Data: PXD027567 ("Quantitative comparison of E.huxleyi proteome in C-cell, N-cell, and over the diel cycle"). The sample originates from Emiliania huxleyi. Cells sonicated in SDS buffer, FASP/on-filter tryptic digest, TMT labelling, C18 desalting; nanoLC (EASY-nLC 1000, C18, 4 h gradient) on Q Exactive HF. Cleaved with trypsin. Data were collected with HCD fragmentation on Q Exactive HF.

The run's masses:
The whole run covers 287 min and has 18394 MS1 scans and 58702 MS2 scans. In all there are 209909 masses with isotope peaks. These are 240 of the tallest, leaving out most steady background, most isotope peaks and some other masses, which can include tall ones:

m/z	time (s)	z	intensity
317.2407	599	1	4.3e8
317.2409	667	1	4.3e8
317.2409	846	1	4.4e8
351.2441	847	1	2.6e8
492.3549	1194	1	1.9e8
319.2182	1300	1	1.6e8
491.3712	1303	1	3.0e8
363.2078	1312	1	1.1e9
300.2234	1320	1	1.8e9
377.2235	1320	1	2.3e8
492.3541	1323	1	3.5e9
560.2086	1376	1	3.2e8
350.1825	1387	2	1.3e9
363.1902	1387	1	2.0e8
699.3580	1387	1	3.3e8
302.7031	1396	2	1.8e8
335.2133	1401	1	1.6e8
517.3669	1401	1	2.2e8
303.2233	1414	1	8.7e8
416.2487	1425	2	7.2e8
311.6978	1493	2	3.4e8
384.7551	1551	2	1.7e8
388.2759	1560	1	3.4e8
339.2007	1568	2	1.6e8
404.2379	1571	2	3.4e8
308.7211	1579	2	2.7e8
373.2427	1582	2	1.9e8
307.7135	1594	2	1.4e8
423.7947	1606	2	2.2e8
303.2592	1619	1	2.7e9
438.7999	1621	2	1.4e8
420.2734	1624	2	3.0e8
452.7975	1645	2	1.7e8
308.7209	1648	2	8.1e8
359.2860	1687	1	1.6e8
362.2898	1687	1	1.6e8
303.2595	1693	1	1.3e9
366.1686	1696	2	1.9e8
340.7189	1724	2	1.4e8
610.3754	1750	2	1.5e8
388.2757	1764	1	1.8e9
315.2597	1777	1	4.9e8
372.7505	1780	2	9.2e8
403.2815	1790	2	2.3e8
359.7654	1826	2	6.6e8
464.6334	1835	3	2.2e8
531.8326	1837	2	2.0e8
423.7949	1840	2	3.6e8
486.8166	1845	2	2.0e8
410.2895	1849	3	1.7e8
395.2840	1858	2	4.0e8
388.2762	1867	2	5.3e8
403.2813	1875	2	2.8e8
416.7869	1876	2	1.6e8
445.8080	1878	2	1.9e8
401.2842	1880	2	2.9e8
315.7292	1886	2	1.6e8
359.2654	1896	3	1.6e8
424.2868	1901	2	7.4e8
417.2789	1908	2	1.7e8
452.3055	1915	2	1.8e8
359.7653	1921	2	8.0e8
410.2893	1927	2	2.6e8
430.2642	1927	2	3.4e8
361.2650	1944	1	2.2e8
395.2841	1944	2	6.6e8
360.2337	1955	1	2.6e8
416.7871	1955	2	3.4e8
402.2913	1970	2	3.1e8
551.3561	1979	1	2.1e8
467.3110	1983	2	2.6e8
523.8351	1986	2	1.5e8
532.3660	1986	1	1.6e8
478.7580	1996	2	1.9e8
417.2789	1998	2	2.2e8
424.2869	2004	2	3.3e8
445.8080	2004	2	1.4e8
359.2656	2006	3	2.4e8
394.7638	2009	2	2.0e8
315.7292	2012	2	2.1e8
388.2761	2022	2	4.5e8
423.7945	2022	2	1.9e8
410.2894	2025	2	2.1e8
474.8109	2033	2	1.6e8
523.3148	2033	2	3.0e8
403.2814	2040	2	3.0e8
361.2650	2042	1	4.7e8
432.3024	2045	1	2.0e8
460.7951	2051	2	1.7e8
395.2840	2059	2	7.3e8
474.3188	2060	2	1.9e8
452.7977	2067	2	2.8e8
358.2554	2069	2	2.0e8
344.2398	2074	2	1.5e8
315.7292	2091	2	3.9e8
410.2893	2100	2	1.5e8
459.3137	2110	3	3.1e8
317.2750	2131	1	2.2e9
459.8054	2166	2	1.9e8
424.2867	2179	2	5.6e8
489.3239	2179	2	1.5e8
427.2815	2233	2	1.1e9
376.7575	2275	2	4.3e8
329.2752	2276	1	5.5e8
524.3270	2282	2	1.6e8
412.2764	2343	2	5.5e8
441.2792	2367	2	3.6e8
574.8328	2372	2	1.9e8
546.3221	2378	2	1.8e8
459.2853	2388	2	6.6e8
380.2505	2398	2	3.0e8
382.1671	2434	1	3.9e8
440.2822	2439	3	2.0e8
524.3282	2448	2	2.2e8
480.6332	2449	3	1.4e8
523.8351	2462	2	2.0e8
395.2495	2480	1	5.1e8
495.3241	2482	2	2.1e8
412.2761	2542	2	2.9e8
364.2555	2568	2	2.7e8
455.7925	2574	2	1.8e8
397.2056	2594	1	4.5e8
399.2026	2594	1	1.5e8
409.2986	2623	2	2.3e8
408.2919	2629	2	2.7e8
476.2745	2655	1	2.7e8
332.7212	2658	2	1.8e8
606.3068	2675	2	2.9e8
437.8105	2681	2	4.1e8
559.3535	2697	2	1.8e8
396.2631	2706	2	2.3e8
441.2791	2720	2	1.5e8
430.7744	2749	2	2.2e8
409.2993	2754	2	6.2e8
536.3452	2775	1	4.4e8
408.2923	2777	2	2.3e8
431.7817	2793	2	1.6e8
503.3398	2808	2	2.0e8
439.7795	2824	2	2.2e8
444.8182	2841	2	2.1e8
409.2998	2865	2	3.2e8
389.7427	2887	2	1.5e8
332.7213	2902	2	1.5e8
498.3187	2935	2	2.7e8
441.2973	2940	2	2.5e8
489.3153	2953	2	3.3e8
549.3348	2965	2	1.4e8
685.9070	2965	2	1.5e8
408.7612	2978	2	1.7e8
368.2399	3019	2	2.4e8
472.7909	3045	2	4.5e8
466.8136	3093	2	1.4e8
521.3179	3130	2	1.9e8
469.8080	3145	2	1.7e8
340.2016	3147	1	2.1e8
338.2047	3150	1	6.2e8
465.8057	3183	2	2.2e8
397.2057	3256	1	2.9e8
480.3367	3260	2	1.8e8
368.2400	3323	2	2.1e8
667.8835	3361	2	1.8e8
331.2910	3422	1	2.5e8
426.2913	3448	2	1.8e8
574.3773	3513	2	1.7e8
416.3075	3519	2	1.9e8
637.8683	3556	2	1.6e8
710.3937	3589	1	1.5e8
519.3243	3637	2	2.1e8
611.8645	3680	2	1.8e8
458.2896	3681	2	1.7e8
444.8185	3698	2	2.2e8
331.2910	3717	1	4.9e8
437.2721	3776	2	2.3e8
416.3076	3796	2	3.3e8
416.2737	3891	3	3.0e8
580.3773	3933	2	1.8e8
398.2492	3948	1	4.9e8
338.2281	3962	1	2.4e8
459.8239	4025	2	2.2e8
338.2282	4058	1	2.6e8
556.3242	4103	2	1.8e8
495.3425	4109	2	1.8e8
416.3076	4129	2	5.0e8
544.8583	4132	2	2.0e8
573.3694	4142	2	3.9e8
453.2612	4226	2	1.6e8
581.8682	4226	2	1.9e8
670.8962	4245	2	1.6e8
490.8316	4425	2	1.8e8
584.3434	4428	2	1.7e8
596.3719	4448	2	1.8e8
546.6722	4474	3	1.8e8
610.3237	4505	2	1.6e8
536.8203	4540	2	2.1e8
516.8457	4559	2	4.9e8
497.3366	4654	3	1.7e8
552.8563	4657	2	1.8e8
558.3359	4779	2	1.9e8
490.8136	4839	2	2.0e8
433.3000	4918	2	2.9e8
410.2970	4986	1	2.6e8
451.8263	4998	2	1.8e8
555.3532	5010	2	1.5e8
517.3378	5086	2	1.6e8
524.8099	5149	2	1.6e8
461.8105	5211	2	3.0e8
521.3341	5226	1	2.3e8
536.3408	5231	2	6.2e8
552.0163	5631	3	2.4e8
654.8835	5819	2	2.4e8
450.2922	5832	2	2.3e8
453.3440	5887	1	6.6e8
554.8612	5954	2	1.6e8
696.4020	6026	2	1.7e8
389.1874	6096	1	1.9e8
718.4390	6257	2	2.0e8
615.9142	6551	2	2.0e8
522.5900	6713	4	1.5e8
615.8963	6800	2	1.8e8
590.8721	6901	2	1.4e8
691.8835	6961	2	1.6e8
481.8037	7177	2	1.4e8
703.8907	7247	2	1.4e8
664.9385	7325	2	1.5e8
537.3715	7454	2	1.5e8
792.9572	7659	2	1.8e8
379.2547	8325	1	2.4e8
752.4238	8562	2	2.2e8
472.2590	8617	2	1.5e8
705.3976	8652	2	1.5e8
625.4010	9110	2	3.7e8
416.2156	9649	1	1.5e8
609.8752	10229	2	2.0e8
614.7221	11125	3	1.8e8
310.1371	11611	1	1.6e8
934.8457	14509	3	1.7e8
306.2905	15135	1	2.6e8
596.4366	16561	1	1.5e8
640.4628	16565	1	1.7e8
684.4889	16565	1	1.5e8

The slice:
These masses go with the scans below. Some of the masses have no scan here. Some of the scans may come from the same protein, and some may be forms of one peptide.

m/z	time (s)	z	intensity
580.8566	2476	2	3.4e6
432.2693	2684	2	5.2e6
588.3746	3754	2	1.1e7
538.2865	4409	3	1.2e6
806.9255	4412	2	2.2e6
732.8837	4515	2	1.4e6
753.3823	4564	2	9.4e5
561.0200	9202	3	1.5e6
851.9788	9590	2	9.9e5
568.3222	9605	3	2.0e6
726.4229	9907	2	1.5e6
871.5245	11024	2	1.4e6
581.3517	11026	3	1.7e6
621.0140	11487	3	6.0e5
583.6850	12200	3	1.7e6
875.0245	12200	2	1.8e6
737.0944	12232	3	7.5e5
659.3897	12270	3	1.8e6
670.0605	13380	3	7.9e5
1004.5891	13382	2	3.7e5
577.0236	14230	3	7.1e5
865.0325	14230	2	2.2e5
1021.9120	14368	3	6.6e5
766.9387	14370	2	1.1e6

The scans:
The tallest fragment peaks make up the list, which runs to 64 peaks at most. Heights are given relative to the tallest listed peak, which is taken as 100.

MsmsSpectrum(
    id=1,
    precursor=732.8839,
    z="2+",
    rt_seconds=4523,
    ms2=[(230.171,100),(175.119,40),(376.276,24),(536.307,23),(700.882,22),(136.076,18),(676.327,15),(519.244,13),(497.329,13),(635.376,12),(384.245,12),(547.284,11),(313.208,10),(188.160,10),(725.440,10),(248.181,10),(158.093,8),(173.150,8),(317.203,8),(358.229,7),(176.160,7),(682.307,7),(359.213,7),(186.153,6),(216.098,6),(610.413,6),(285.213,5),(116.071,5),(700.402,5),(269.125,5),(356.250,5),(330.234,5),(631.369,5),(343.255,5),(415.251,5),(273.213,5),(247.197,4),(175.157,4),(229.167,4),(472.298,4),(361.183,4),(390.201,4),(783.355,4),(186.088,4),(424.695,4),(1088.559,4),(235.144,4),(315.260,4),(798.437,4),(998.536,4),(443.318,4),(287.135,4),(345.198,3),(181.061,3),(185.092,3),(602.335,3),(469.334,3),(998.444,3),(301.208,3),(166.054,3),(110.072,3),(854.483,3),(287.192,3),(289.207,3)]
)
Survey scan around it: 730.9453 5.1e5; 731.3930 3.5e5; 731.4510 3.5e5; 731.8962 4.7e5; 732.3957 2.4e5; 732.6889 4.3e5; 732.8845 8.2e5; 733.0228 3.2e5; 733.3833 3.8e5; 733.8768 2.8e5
Likeliest peptide: (tmt)-M(ox)AIIDESGVER [90%]
From: Proteasome subunit beta (EMIHUDRAFT_432777, R1DW72)
Peak annotations: {"tag ion": 230.171, "y1": 175.119, "precursor-CH4SO++": 700.882, "y6": 676.327, "b3-CH4SO": 497.329, "b2-CH4SO": 384.245, "y5": 547.284, "b5-CH4SO": 725.440, "y1-NH3": 158.093, "b4-CH4SO": 610.413, "y10": 1088.559, "b8-CH4SO": 998.536, "y2-NH3": 287.135, "b6-CH4SO": 854.483}

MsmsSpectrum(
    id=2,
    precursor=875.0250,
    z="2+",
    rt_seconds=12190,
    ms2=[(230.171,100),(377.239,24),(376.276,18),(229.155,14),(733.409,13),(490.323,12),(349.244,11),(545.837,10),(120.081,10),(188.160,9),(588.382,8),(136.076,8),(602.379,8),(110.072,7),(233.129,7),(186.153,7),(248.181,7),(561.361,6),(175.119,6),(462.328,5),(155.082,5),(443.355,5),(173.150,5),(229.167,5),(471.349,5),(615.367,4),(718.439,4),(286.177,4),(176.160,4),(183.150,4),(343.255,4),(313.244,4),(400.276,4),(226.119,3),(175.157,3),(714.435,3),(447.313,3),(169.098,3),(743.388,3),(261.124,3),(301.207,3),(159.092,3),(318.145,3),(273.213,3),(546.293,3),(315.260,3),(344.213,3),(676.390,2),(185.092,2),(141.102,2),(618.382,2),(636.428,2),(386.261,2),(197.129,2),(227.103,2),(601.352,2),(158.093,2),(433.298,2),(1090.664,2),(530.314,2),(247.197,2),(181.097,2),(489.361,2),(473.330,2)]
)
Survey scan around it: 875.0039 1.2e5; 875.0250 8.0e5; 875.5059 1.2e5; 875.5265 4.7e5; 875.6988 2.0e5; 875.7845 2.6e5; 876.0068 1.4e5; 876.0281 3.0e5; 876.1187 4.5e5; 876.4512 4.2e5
Likeliest peptide: (tmt)-FIAGDK(tmt)LPYGPL [99%]
From: Proteasome subunit beta (EMIHUDRAFT_432777, R1DW72)
Peak annotations: {"tag ion": 230.171, "b1": 377.239, "y2": 229.155, "b5": 733.409, "b2": 490.323, "a1": 349.244, "b6++": 545.837, "imm(F)": 120.081, "imm(Y)": 136.076, "b7++": 602.379, "b3": 561.361, "a2": 462.328, "y3": 286.177, "internal-PYG": 318.145, "y5": 546.293, "b4": 618.382, "internal-AGDK(tmt)": 601.352, "b6": 1090.664, "internal-GDK(tmt)": 530.314}

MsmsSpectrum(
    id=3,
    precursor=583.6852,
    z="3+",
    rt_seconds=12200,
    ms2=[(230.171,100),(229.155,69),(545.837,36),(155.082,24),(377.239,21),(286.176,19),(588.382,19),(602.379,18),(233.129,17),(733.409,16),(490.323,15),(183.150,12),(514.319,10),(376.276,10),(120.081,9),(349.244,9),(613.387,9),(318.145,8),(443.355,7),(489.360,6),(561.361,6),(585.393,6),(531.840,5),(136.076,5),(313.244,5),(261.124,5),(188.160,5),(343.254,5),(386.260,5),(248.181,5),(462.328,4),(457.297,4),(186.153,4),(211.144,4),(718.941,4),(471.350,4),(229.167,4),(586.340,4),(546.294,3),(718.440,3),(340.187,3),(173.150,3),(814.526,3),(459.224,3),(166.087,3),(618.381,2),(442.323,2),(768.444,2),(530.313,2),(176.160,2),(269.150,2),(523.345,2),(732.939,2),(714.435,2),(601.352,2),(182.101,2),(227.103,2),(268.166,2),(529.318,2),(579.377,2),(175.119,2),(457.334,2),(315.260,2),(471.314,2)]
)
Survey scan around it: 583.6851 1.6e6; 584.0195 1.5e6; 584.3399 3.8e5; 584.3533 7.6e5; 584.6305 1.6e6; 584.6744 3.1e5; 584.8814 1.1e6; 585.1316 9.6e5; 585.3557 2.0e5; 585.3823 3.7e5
The same neutral mass as scan 2, in a different charge state and at about the same time. The peaks in common include that scan's b3, b4, b5, b6++, b7++, y2, y3 and y5.
Likeliest peptide: (tmt)-FIAGDK(tmt)LPYGPL [99%]
From: Proteasome subunit beta (EMIHUDRAFT_432777, R1DW72)
Peak annotations: {"tag ion": 230.171, "y2": 229.155, "b6++": 545.837, "internal-GP": 155.082, "b1": 377.239, "y3": 286.176, "b7++": 602.379, "internal-PY-CO": 233.129, "b5": 733.409, "b2": 490.323, "imm(F)": 120.081, "a1": 349.244, "internal-PYG": 318.145, "internal-K(tmt)L-CO": 443.355, "b3": 561.361, "imm(Y)": 136.076, "internal-PY": 261.124, "a2": 462.328, "y2-H2O": 211.144, "internal-K(tmt)L": 471.350, "y5": 546.294, "b4": 618.381, "internal-GDK(tmt)": 530.313, "internal-AGDK(tmt)": 601.352, "y3-H2O": 268.166}

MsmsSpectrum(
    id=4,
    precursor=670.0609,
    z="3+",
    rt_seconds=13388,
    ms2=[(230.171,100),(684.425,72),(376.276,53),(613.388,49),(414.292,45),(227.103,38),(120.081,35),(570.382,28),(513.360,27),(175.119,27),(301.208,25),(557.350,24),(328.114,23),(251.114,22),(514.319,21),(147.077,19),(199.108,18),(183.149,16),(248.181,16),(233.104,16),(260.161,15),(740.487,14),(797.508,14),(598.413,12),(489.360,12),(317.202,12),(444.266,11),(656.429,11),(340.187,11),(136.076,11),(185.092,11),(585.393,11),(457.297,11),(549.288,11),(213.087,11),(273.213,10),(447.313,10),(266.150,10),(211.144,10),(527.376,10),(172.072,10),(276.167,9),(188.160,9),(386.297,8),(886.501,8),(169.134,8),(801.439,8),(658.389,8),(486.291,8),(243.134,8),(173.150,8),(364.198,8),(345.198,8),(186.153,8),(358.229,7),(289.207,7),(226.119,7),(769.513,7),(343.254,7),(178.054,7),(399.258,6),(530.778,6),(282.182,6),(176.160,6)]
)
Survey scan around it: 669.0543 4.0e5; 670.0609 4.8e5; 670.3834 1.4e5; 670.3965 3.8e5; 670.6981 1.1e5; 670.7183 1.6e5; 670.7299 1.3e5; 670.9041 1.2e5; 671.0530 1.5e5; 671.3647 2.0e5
Likeliest peptide: (tmt)-ALVGNLLPDDIQIIER [99%]
From: Uncharacterized protein (EMIHUDRAFT_208289, R1CDG7)
Peak annotations: {"tag ion": 230.171, "b5": 684.425, "b2": 414.292, "b4": 570.382, "b3": 513.360, "y1": 175.119, "b1": 301.208, "internal-PDD": 328.114, "b6": 797.508, "a5": 656.429, "a1": 273.213, "a2": 386.297, "y7": 886.501, "y5": 658.389, "a6": 769.513}

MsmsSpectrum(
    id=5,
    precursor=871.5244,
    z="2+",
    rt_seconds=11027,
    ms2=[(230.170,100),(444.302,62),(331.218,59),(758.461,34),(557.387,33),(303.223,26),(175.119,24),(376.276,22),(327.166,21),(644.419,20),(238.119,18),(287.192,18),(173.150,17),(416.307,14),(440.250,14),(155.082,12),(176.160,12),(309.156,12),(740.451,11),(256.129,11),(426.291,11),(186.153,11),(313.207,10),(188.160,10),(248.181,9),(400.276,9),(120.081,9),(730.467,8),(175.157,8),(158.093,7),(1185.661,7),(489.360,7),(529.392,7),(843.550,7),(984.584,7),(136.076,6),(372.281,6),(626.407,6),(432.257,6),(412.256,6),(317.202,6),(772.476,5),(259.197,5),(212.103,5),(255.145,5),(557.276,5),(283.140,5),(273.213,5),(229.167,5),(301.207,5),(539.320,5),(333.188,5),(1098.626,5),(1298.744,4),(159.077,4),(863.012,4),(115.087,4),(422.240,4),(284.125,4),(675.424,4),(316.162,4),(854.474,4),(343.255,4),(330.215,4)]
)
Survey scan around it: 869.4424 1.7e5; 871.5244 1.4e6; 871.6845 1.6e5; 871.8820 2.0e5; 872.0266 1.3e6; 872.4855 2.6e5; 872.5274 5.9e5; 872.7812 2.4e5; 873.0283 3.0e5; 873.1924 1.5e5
Likeliest peptide: (tmt)-TLLSNIPGTAIVGTR [99%]
From: DNA-directed RNA polymerase subunit alpha (rpoA, Q4G347)
Peak annotations: {"tag ion": 230.170, "b2": 444.302, "b1": 331.218, "b5": 758.461, "b3": 557.387, "a1": 303.223, "y1": 175.119, "internal-PGTA": 327.166, "b4": 644.419, "internal-PGT-H2O": 238.119, "a2": 416.307, "internal-PGTAI": 440.250, "internal-PG": 155.082, "b5-H2O": 740.451, "internal-PGT": 256.129, "b2-H2O": 426.291, "a5": 730.467, "y1-NH3": 158.093, "y12": 1185.661, "a3": 529.392, "y10": 984.584, "b4-H2O": 626.407, "y4": 432.257, "internal-PGTAIV": 539.320, "y3": 333.188, "y11": 1098.626, "y13": 1298.744, "internal-GT": 159.077, "precursor-NH3++": 863.012, "y3-NH3": 316.162, "y9-NH3": 854.474}

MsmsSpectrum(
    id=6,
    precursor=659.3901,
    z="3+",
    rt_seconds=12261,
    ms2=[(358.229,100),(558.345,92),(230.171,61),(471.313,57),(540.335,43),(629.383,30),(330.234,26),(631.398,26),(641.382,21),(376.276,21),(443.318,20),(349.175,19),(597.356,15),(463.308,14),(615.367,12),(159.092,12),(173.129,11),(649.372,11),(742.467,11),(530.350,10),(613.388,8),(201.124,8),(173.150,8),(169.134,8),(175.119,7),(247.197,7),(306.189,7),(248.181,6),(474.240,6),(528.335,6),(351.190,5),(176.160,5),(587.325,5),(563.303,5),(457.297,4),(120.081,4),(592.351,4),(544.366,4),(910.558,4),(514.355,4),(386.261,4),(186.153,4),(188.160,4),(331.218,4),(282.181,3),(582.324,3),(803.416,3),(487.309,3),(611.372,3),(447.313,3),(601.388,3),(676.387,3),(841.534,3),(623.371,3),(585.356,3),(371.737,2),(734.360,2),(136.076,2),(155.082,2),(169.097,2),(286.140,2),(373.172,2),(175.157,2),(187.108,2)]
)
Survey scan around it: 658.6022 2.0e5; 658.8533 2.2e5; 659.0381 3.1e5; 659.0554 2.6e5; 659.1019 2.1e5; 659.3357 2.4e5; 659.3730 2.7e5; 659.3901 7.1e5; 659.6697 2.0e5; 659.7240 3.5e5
Likeliest peptide: (tmt)-GVATALVSLGDLGESK(tmt) via the M+1 peak [99%]
From: EF-hand domain-containing protein (EMIHUDRAFT_458132, R1ENV8)
Peak annotations: {"b4": 558.345, "tag ion": 230.171, "b4-H2O": 540.335, "b5": 629.383, "y1": 376.276, "y2": 463.308, "y4": 649.372, "b6": 742.467, "a4": 530.350, "b3": 457.297, "y3": 592.351, "b8-H2O": 910.558, "b2": 386.261, "b5-H2O": 611.372, "a5": 601.388, "b7": 841.534, "internal-LGD": 286.140, "internal-SLGD": 373.172}

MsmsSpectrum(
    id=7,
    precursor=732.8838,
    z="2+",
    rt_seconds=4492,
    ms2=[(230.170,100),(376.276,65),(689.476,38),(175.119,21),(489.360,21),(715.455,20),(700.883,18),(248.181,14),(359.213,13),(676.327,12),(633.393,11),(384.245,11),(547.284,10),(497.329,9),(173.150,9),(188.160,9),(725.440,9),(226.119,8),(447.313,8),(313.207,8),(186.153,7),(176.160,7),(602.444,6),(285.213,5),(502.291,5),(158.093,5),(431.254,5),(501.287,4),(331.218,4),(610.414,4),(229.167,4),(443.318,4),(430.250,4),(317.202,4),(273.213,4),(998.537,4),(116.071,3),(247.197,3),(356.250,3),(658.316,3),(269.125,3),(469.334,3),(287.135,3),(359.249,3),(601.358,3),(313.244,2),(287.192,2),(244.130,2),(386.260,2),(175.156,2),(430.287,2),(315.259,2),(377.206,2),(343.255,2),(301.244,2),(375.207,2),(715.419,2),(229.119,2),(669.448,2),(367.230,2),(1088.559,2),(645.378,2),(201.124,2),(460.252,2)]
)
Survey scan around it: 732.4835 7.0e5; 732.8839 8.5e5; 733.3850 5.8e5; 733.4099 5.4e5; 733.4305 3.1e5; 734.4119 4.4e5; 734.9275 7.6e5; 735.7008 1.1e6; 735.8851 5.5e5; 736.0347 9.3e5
Same precursor as scan 1. Shared peaks include that scan's y1, y5, y6 and y10.
Likeliest peptide: (tmt)-M(ox)AIIDESGVER [90%]
From: Proteasome subunit beta (EMIHUDRAFT_432777, R1DW72)
Peak annotations: {"tag ion": 230.170, "y1": 175.119, "precursor-CH4SO++": 700.883, "y6": 676.327, "b2-CH4SO": 384.245, "y5": 547.284, "b3-CH4SO": 497.329, "b5-CH4SO": 725.440, "y1-NH3": 158.093, "b4-CH4SO": 610.414, "b8-CH4SO": 998.537, "y6-H2O": 658.316, "y2-NH3": 287.135, "b1": 377.206, "y10": 1088.559, "y4": 460.252}

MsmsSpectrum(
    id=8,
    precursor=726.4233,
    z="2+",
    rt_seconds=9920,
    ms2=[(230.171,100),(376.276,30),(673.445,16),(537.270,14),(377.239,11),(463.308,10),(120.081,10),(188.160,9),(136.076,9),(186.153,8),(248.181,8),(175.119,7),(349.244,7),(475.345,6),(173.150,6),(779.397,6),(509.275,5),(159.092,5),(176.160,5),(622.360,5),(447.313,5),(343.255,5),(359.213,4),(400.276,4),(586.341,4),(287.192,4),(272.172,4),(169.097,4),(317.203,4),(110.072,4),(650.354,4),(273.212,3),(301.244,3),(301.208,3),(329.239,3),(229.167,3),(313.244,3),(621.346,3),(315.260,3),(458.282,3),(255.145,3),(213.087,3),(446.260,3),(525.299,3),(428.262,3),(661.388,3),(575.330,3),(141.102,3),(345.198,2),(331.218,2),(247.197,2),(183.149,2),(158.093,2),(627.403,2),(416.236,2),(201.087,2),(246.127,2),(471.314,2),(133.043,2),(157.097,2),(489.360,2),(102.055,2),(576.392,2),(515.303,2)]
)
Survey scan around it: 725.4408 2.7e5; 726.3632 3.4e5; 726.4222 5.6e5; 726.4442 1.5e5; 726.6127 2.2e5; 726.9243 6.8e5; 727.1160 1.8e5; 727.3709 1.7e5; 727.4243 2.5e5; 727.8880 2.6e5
Likeliest peptide: (tmt)-FC(cam)IEPLSK(tmt) [99%]
From: DNA-directed RNA polymerase subunit alpha (rpoA, Q4G347)
Peak annotations: {"tag ion": 230.171, "y1": 376.276, "y4": 673.445, "b2": 537.270, "b1": 377.239, "y2": 463.308, "imm(F)": 120.081, "a1": 349.244, "b4": 779.397, "a2": 509.275, "a3": 622.360, "b3": 650.354, "imm(C(cam))": 133.043, "imm(E)": 102.055, "y3": 576.392}

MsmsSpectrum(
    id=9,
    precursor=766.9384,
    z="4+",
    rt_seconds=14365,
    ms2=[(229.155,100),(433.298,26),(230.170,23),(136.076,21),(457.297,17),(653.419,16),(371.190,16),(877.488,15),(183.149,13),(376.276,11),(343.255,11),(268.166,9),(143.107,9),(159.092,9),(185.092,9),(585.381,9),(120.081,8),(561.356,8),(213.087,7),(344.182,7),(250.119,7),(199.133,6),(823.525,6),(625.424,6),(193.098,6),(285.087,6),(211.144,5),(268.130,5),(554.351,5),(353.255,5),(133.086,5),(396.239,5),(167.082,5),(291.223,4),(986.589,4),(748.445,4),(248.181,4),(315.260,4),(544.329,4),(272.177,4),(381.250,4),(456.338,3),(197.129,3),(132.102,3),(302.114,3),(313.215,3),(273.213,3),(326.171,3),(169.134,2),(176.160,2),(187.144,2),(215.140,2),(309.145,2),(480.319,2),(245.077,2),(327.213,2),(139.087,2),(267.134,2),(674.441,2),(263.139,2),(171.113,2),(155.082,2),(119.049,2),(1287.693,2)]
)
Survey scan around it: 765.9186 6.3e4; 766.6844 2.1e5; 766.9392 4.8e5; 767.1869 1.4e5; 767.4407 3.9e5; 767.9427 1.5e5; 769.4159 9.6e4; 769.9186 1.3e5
Likeliest peptide: (tmt)-LIEYEPSTLAPLGLVVGYDELQGK(tmt) via the M+2 peak [90%]
From: EF-hand domain-containing protein (EMIHUDRAFT_458132, R1ENV8)
Peak annotations: {"y2": 433.298, "tag ion": 230.170, "imm(Y)": 136.076, "b5": 877.488, "y1": 376.276, "b1": 343.255, "internal-PLG": 268.166, "b3": 585.381, "y3": 561.356, "b4": 748.445, "a1": 315.260, "y3-NH3": 544.329, "internal-PLGL": 381.250, "b2": 456.338, "internal-PLGLV": 480.319, "y4": 674.441}

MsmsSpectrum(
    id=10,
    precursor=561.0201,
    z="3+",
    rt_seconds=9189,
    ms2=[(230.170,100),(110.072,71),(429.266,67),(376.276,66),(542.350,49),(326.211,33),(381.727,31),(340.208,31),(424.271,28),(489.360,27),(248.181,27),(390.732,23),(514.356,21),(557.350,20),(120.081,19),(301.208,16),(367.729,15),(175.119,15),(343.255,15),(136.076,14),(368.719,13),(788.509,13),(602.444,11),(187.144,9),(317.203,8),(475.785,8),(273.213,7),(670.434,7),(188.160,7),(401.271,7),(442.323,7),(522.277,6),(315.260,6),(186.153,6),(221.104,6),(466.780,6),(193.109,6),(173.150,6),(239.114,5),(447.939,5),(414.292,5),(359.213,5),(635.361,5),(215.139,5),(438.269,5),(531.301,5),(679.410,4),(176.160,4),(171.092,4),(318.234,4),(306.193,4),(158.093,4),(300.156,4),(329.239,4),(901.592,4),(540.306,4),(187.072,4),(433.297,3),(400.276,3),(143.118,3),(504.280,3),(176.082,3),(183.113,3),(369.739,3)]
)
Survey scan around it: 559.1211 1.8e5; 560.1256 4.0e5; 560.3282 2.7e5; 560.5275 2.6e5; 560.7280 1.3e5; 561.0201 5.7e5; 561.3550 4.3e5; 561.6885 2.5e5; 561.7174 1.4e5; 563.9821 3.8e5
Likeliest peptide: (tmt)-AQIHTLGELLK(tmt) [99%]
From: DNA-directed RNA polymerase subunit alpha (rpoA, Q4G347)
Peak annotations: {"tag ion": 230.170, "imm(H)": 110.072, "b2": 429.266, "y1": 376.276, "b3": 542.350, "b5-H2O++": 381.727, "b4++": 340.208, "y2": 489.360, "b5++": 390.732, "a3": 514.356, "b1": 301.208, "y5": 788.509, "y3": 602.444, "internal-TL-CO": 187.144, "b7++": 475.785, "a1": 273.213, "a2": 401.271, "internal-HT-H2O": 221.104, "b7-H2O++": 466.780, "internal-HT": 239.114, "internal-TL": 215.139, "b6-H2O++": 438.269, "b8-H2O++": 531.301, "b4": 679.410, "internal-LGE": 300.156, "y6": 901.592, "b8++": 540.306, "internal-GE": 187.072}

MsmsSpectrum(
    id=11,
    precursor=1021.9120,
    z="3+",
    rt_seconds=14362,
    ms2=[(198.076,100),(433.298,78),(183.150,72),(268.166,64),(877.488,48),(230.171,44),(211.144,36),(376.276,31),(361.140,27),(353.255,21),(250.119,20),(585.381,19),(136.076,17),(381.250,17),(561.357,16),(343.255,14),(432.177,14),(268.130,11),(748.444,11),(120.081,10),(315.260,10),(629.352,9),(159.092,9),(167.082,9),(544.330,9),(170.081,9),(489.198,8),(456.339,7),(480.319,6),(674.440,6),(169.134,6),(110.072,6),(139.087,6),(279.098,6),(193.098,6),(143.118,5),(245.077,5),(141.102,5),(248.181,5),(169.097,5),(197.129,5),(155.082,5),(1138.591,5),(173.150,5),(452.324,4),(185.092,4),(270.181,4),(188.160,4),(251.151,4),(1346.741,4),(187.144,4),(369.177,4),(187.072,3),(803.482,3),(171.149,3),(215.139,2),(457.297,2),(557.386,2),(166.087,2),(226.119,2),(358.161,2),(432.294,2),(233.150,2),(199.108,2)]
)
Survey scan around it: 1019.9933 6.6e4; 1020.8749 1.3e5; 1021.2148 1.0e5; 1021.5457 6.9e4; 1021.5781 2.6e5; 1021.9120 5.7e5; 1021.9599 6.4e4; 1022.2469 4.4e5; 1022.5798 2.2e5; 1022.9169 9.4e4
Likeliest peptide: (tmt)-LIEYEPSTLAPLGLVVGYDELQGK(tmt) via the M+1 peak [99%]
From: EF-hand domain-containing protein (EMIHUDRAFT_458132, R1ENV8)
Peak annotations: {"y2": 433.298, "internal-PLG": 268.166, "b5": 877.488, "tag ion": 230.171, "y1": 376.276, "b3": 585.381, "imm(Y)": 136.076, "internal-PLGL": 381.250, "y3": 561.357, "b1": 343.255, "b4": 748.444, "a1": 315.260, "y3-NH3": 544.330, "b2": 456.339, "internal-PLGLV": 480.319, "y4": 674.440, "y8": 1138.591, "internal-GLV": 270.181, "b10": 1346.741, "y5": 803.482, "a3": 557.386, "internal-DEL": 358.161}

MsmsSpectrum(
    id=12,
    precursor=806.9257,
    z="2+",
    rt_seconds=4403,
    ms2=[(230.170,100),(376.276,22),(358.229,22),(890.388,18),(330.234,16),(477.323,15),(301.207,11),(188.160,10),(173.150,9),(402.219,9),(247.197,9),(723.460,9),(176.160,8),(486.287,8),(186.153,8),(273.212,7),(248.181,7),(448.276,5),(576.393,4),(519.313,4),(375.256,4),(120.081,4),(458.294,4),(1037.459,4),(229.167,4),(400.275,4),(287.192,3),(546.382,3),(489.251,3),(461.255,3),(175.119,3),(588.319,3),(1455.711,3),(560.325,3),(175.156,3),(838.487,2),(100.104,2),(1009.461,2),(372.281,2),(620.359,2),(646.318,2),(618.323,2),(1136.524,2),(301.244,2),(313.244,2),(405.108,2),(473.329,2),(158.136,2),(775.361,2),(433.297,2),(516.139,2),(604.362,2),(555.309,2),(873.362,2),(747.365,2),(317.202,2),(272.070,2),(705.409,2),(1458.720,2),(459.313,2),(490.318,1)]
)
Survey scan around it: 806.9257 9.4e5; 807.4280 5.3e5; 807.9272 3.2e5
Likeliest peptide: (tmt)-QQC(cam)EDFVTK(tmt) [99%]
From: Proteasome subunit beta (EMIHUDRAFT_432777, R1DW72)
Peak annotations: {"tag ion": 230.170, "y1": 376.276, "b1": 358.229, "b5": 890.388, "a1": 330.234, "y2": 477.323, "y4": 723.460, "b2": 486.287, "y3": 576.393, "imm(F)": 120.081, "a2": 458.294, "b6": 1037.459, "y5": 838.487, "a6": 1009.461, "b3": 646.318, "a3": 618.323, "b7": 1136.524, "internal-C(cam)ED": 405.108, "b4": 775.361, "b5-NH3": 873.362, "a4": 747.365, "y2-H2O": 459.313}

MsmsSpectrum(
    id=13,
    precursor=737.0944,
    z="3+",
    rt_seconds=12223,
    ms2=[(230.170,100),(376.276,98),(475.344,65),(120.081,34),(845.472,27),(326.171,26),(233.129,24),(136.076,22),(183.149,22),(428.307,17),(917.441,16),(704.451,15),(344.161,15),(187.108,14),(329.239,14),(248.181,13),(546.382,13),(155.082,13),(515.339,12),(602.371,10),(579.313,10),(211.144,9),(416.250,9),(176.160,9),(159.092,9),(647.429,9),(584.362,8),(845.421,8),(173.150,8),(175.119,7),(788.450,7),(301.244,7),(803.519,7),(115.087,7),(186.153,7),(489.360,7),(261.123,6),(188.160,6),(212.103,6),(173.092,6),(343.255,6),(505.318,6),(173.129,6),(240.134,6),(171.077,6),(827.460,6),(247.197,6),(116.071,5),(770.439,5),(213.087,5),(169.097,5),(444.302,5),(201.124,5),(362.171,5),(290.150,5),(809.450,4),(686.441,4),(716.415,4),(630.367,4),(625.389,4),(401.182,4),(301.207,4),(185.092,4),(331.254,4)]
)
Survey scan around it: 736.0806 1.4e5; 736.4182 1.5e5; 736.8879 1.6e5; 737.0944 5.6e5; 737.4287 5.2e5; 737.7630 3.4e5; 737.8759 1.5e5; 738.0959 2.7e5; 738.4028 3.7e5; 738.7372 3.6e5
Likeliest peptide: (tmt)-VVSSWGPYTSIVGTAVK(tmt) [99%]
From: EF-hand domain-containing protein (EMIHUDRAFT_458132, R1ENV8)
Peak annotations: {"tag ion": 230.170, "y1": 376.276, "y2": 475.344, "b6": 845.472, "internal-PY-CO": 233.129, "imm(Y)": 136.076, "b2": 428.307, "y5": 704.451, "internal-PYT-H2O": 344.161, "internal-VS": 187.108, "b1": 329.239, "y3": 546.382, "internal-GP": 155.082, "b3": 515.339, "b4": 602.371, "imm(W)": 159.092, "y4": 647.429, "b4-H2O": 584.362, "b5": 788.450, "a1": 301.244, "y6": 803.519, "internal-PY": 261.123, "internal-TA": 173.092, "internal-SI-CO": 173.129, "b6-H2O": 827.460, "b5-H2O": 770.439, "internal-VS-H2O": 169.097, "internal-SI": 201.124, "internal-PYT": 362.171, "y5-H2O": 686.441}

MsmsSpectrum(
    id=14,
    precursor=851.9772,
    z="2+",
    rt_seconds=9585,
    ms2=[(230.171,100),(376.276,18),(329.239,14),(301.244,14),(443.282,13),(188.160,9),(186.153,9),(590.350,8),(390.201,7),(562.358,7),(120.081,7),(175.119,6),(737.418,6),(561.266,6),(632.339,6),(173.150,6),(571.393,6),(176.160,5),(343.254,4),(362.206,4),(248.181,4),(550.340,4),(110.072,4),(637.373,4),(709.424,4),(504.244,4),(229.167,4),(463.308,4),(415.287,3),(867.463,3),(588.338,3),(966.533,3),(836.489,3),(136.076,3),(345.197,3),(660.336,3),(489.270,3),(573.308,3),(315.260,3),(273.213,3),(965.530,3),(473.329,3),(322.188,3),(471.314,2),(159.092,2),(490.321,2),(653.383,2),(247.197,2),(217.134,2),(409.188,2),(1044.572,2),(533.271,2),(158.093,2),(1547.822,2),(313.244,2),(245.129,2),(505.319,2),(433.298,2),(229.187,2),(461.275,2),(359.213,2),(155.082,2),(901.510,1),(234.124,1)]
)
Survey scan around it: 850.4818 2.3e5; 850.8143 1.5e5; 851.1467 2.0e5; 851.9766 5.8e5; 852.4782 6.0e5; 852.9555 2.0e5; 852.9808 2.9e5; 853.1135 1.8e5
Likeliest peptide: (tmt)-VNFFVETSSSK(tmt) [99%]
From: DNA-directed RNA polymerase subunit alpha (rpoA, Q4G347)
Peak annotations: {"tag ion": 230.171, "y1": 376.276, "b1": 329.239, "a1": 301.244, "b2": 443.282, "b3": 590.350, "a3": 562.358, "imm(F)": 120.081, "b4": 737.418, "y3": 550.340, "y4": 637.373, "a4": 709.424, "y2": 463.308, "a2": 415.287, "y6": 867.463, "y7": 966.533, "b5": 836.489, "b6": 965.530, "internal-NFF": 409.188}

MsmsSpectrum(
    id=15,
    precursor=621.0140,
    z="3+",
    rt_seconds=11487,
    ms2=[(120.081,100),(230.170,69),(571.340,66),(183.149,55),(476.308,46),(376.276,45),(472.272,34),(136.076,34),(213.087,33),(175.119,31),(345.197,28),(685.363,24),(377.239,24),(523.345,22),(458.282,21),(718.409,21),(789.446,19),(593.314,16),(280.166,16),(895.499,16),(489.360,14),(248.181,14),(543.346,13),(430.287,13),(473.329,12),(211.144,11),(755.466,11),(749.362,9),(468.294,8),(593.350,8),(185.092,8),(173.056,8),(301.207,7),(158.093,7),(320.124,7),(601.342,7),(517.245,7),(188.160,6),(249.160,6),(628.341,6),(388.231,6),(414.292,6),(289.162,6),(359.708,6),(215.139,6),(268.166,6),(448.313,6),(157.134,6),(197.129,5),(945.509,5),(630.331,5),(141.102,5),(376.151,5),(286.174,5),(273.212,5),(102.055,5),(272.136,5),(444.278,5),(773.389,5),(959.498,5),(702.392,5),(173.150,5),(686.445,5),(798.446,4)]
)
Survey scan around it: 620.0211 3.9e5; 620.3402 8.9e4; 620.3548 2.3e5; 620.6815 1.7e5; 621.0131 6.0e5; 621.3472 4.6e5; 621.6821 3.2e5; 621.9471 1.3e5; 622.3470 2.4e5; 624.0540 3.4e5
Likeliest peptide: (tmt)-GGQVFALPIGGALM(ox)ER [90%]
From: Proteasome subunit beta (EMIHUDRAFT_432777, R1DW72)
Peak annotations: {"imm(F)": 120.081, "tag ion": 230.170, "b4": 571.340, "b3": 472.272, "y1": 175.119, "y7-CH4SO": 685.363, "b5": 718.409, "b6": 789.446, "y9-CH4SO": 895.499, "a4": 543.346, "y7": 749.362, "y1-NH3": 158.093, "y6-CH4SO": 628.341, "internal-PIG": 268.166, "imm(E)": 102.055, "a3": 444.278, "y9": 959.498, "y8-CH4SO": 798.446}

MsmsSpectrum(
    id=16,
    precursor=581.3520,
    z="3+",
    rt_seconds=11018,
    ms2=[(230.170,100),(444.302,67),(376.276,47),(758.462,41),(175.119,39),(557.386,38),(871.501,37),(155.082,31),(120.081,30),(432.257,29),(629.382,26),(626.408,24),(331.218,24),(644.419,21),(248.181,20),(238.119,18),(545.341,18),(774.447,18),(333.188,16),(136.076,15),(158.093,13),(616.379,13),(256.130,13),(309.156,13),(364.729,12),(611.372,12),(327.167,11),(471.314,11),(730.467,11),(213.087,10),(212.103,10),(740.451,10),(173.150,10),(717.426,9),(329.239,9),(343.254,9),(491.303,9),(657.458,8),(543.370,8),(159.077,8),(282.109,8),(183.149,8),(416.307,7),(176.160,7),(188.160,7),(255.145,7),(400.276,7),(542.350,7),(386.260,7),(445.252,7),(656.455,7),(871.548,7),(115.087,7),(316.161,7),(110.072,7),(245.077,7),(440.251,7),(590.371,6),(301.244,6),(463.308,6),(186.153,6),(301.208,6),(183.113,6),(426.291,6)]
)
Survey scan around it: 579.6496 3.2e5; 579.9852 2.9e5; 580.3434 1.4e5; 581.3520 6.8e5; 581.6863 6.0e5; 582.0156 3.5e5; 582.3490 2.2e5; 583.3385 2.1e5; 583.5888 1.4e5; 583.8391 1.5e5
The same neutral mass as scan 5, at another charge and at about the same time. Shared peaks include that scan's b1, b2, b3, b4, b5, y1, y3 and y4.
Likeliest peptide: (tmt)-TLLSNIPGTAIVGTR [99%]
From: DNA-directed RNA polymerase subunit alpha (rpoA, Q4G347)
Peak annotations: {"tag ion": 230.170, "b2": 444.302, "b5": 758.462, "y1": 175.119, "b3": 557.386, "y9": 871.501, "internal-PG": 155.082, "y4": 432.257, "b4-H2O": 626.408, "b1": 331.218, "b4": 644.419, "internal-PGT-H2O": 238.119, "y5": 545.341, "y8": 774.447, "y3": 333.188, "y1-NH3": 158.093, "y6": 616.379, "internal-PGT": 256.130, "internal-PGTA": 327.167, "a5": 730.467, "b5-H2O": 740.451, "y7": 717.426, "internal-GT": 159.077, "a2": 416.307, "b6": 871.548, "y3-NH3": 316.161, "internal-PGTAI": 440.251, "b2-H2O": 426.291}

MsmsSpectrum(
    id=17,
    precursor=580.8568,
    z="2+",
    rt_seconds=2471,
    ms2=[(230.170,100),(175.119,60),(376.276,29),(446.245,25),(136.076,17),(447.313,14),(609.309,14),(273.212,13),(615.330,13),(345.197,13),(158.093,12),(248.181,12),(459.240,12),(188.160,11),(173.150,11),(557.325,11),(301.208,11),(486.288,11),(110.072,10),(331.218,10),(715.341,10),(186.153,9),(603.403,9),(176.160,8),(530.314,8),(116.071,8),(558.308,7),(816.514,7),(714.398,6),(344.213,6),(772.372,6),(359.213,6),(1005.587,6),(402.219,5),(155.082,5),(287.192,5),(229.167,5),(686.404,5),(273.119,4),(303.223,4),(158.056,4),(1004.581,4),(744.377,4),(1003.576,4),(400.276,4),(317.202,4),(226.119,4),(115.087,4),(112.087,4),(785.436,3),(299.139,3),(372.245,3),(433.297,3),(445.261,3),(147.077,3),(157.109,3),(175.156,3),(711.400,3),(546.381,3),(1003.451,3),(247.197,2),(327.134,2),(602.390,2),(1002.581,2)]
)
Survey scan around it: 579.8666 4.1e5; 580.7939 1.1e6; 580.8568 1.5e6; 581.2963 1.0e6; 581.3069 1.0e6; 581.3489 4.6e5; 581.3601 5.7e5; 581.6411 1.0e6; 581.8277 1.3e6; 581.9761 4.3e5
Likeliest peptide: (tmt)-DGGVGVAK(tmt) [95%]
From: peptidylprolyl isomerase (EMIHUDRAFT_204568, R1CX76)
Peak annotations: {"tag ion": 230.170, "y1": 376.276, "y2": 447.313, "b5": 615.330, "b1": 345.197, "b3": 459.240, "y4": 603.403, "a4": 530.314, "b4": 558.308, "y7": 816.514, "b6": 714.398, "b2": 402.219, "a6": 686.404, "a1": 317.202, "b7": 785.436, "y3": 546.381}

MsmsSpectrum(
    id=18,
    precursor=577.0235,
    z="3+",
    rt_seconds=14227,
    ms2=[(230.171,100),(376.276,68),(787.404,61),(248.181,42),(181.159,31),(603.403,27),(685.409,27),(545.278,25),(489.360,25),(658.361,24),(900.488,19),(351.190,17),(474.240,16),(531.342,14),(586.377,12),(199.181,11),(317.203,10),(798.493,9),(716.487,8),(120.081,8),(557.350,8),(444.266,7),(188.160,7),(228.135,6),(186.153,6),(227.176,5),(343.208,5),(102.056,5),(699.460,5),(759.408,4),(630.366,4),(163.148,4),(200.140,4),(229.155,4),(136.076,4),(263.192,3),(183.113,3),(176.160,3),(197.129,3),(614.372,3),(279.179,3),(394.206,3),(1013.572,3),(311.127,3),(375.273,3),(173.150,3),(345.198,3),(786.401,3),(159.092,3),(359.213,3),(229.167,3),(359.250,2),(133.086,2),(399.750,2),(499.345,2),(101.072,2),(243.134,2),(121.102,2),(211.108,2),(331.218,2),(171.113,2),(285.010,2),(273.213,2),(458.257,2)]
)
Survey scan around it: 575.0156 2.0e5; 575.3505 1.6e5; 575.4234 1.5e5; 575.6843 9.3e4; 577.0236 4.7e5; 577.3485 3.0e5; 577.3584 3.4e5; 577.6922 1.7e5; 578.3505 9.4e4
Likeliest peptide: (tmt)-EDALEILLNLK(tmt) [99%]
From: DNA-directed RNA polymerase subunit alpha (rpoA, Q4G347)
Peak annotations: {"tag ion": 230.171, "y1": 376.276, "b5": 787.404, "y3": 603.403, "b3": 545.278, "y2": 489.360, "b4": 658.361, "b6": 900.488, "b2": 474.240, "y3-NH3": 586.377, "internal-IL-CO": 199.181, "y4": 716.487, "internal-LN": 228.135, "internal-IL": 227.176, "imm(E)": 102.056, "y4-NH3": 699.460, "a5": 759.408, "a4": 630.366, "internal-LN-CO": 200.140, "b7": 1013.572, "b1": 359.213, "y1-NH3": 359.250, "internal-LE": 243.134, "a1": 331.218}

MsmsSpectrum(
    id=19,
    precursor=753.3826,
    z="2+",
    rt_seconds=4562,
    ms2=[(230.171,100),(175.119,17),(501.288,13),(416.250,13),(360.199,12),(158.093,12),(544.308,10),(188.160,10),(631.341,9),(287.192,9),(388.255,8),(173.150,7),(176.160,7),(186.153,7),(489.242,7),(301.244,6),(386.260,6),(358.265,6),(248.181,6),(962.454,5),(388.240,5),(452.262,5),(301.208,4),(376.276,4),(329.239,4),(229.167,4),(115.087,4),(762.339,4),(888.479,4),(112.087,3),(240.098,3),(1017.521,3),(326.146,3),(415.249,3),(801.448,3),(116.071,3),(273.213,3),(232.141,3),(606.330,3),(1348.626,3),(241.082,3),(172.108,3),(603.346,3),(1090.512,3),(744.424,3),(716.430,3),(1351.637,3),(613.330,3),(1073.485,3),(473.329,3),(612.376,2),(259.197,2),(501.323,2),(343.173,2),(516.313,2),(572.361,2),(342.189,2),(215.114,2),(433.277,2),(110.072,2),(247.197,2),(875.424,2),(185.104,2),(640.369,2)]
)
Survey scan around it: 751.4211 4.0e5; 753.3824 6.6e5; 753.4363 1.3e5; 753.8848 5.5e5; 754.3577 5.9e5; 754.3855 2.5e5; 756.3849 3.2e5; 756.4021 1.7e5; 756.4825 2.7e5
Likeliest peptide: (tmt)-WQSLGSEEQGR [99%]
From: EF-hand domain-containing protein (EMIHUDRAFT_458132, R1ENV8)
Peak annotations: {"tag ion": 230.171, "y1": 175.119, "b1": 416.250, "y3": 360.199, "y1-NH3": 158.093, "b2": 544.308, "b3": 631.341, "a1": 388.255, "y4": 489.242, "y9": 962.454, "y7": 762.339, "b6": 888.479, "imm(R-NH3)": 112.087, "b7": 1017.521, "b5": 801.448, "y2": 232.141, "a3": 603.346, "y10": 1090.512, "b4": 744.424, "a4": 716.430, "b3-H2O": 613.330, "y10-NH3": 1073.485, "y3-NH3": 343.173, "a2": 516.313, "y3-H2O": 342.189, "y2-NH3": 215.114, "y8": 875.424}

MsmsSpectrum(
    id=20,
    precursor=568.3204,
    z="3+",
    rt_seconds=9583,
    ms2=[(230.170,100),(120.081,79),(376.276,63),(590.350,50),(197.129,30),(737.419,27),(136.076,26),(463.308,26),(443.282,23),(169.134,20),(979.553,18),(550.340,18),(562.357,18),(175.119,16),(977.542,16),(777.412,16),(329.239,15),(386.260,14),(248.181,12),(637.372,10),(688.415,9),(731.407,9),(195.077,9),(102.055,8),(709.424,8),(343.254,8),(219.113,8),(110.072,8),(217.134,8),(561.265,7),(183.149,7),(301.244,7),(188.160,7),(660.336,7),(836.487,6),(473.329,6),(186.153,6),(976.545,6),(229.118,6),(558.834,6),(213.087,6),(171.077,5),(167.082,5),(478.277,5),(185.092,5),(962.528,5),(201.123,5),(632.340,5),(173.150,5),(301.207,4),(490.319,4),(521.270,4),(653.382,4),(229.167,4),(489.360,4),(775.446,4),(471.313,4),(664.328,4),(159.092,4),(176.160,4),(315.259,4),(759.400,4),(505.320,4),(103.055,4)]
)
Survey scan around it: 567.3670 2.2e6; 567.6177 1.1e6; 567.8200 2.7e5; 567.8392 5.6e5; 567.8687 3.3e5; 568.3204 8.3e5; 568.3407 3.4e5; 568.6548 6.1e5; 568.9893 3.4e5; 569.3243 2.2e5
Same neutral mass as scan 14, at another charge and at about the same time. The peaks in common include that scan's b2, b3, b4, b5, y1, y2, y3 and y4.
Likeliest peptide: (tmt)-VNFFVETSSSK(tmt) [99%]
From: DNA-directed RNA polymerase subunit alpha (rpoA, Q4G347)
Peak annotations: {"tag ion": 230.170, "imm(F)": 120.081, "y1": 376.276, "b3": 590.350, "b4": 737.419, "y2": 463.308, "b2": 443.282, "y3": 550.340, "a3": 562.357, "b1": 329.239, "y4": 637.372, "imm(E)": 102.055, "a4": 709.424, "a1": 301.244, "b5": 836.487, "internal-VE": 229.118, "internal-VE-CO": 201.123}

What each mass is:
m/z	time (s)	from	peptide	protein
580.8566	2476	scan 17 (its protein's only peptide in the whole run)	(tmt)-DGGVGVAK(tmt)	peptidylprolyl isomerase (R1CX76) (rests on one peptide)
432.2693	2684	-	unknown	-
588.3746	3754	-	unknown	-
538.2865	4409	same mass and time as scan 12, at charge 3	(tmt)-QQC(cam)EDFVTK(tmt)	Proteasome subunit beta (R1DW72)
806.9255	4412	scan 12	(tmt)-QQC(cam)EDFVTK(tmt)	Proteasome subunit beta (R1DW72)
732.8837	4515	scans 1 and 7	(tmt)-M(ox)AIIDESGVER	Proteasome subunit beta (R1DW72)
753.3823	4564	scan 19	(tmt)-WQSLGSEEQGR	EF-hand domain-containing protein (R1ENV8)
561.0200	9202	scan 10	(tmt)-AQIHTLGELLK(tmt)	rpoA
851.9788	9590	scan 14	(tmt)-VNFFVETSSSK(tmt)	rpoA
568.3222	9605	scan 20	(tmt)-VNFFVETSSSK(tmt)	rpoA
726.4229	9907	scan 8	(tmt)-FC(cam)IEPLSK(tmt)	rpoA
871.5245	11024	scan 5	(tmt)-TLLSNIPGTAIVGTR	rpoA
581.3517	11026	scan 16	(tmt)-TLLSNIPGTAIVGTR	rpoA
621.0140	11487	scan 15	(tmt)-GGQVFALPIGGALM(ox)ER	Proteasome subunit beta (R1DW72)
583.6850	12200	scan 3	(tmt)-FIAGDK(tmt)LPYGPL	Proteasome subunit beta (R1DW72)
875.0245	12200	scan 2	(tmt)-FIAGDK(tmt)LPYGPL	Proteasome subunit beta (R1DW72)
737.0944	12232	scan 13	(tmt)-VVSSWGPYTSIVGTAVK(tmt)	EF-hand domain-containing protein (R1ENV8)
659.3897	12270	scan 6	(tmt)-GVATALVSLGDLGESK(tmt) via the M+1 peak	EF-hand domain-containing protein (R1ENV8)
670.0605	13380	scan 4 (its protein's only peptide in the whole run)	(tmt)-ALVGNLLPDDIQIIER	Uncharacterized protein (R1CDG7) (rests on one peptide)
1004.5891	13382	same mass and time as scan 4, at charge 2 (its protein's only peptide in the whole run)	(tmt)-ALVGNLLPDDIQIIER	Uncharacterized protein (R1CDG7) (rests on one peptide)
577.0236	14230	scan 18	(tmt)-EDALEILLNLK(tmt)	rpoA
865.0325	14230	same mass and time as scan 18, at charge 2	(tmt)-EDALEILLNLK(tmt)	rpoA
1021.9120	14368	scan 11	(tmt)-LIEYEPSTLAPLGLVVGYDELQGK(tmt) via the M+1 peak	EF-hand domain-containing protein (R1ENV8)
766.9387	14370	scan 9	(tmt)-LIEYEPSTLAPLGLVVGYDELQGK(tmt) via the M+2 peak	EF-hand domain-containing protein (R1ENV8)

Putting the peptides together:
- Scans 1, 2, 3, 7, 12 and 15: 4 peptides of Proteasome subunit beta (EMIHUDRAFT_432777, R1DW72). These scans cover residues 150-165, 192-200, 218-228 and 230-241 of its 241 residues.
- Scans 5, 8, 10, 14, 16, 18 and 20: 5 peptides of DNA-directed RNA polymerase subunit alpha (rpoA, Q4G347). These scans cover residues 21-28, 41-55, 71-81, 173-183 and 266-276 of its 309 residues.
- Scans 6, 9, 11, 13 and 19: 4 peptides of EF-hand domain-containing protein (EMIHUDRAFT_458132, R1ENV8). These scans cover residues 116-131, 450-473, 575-591 and 611-621 of its 700 residues.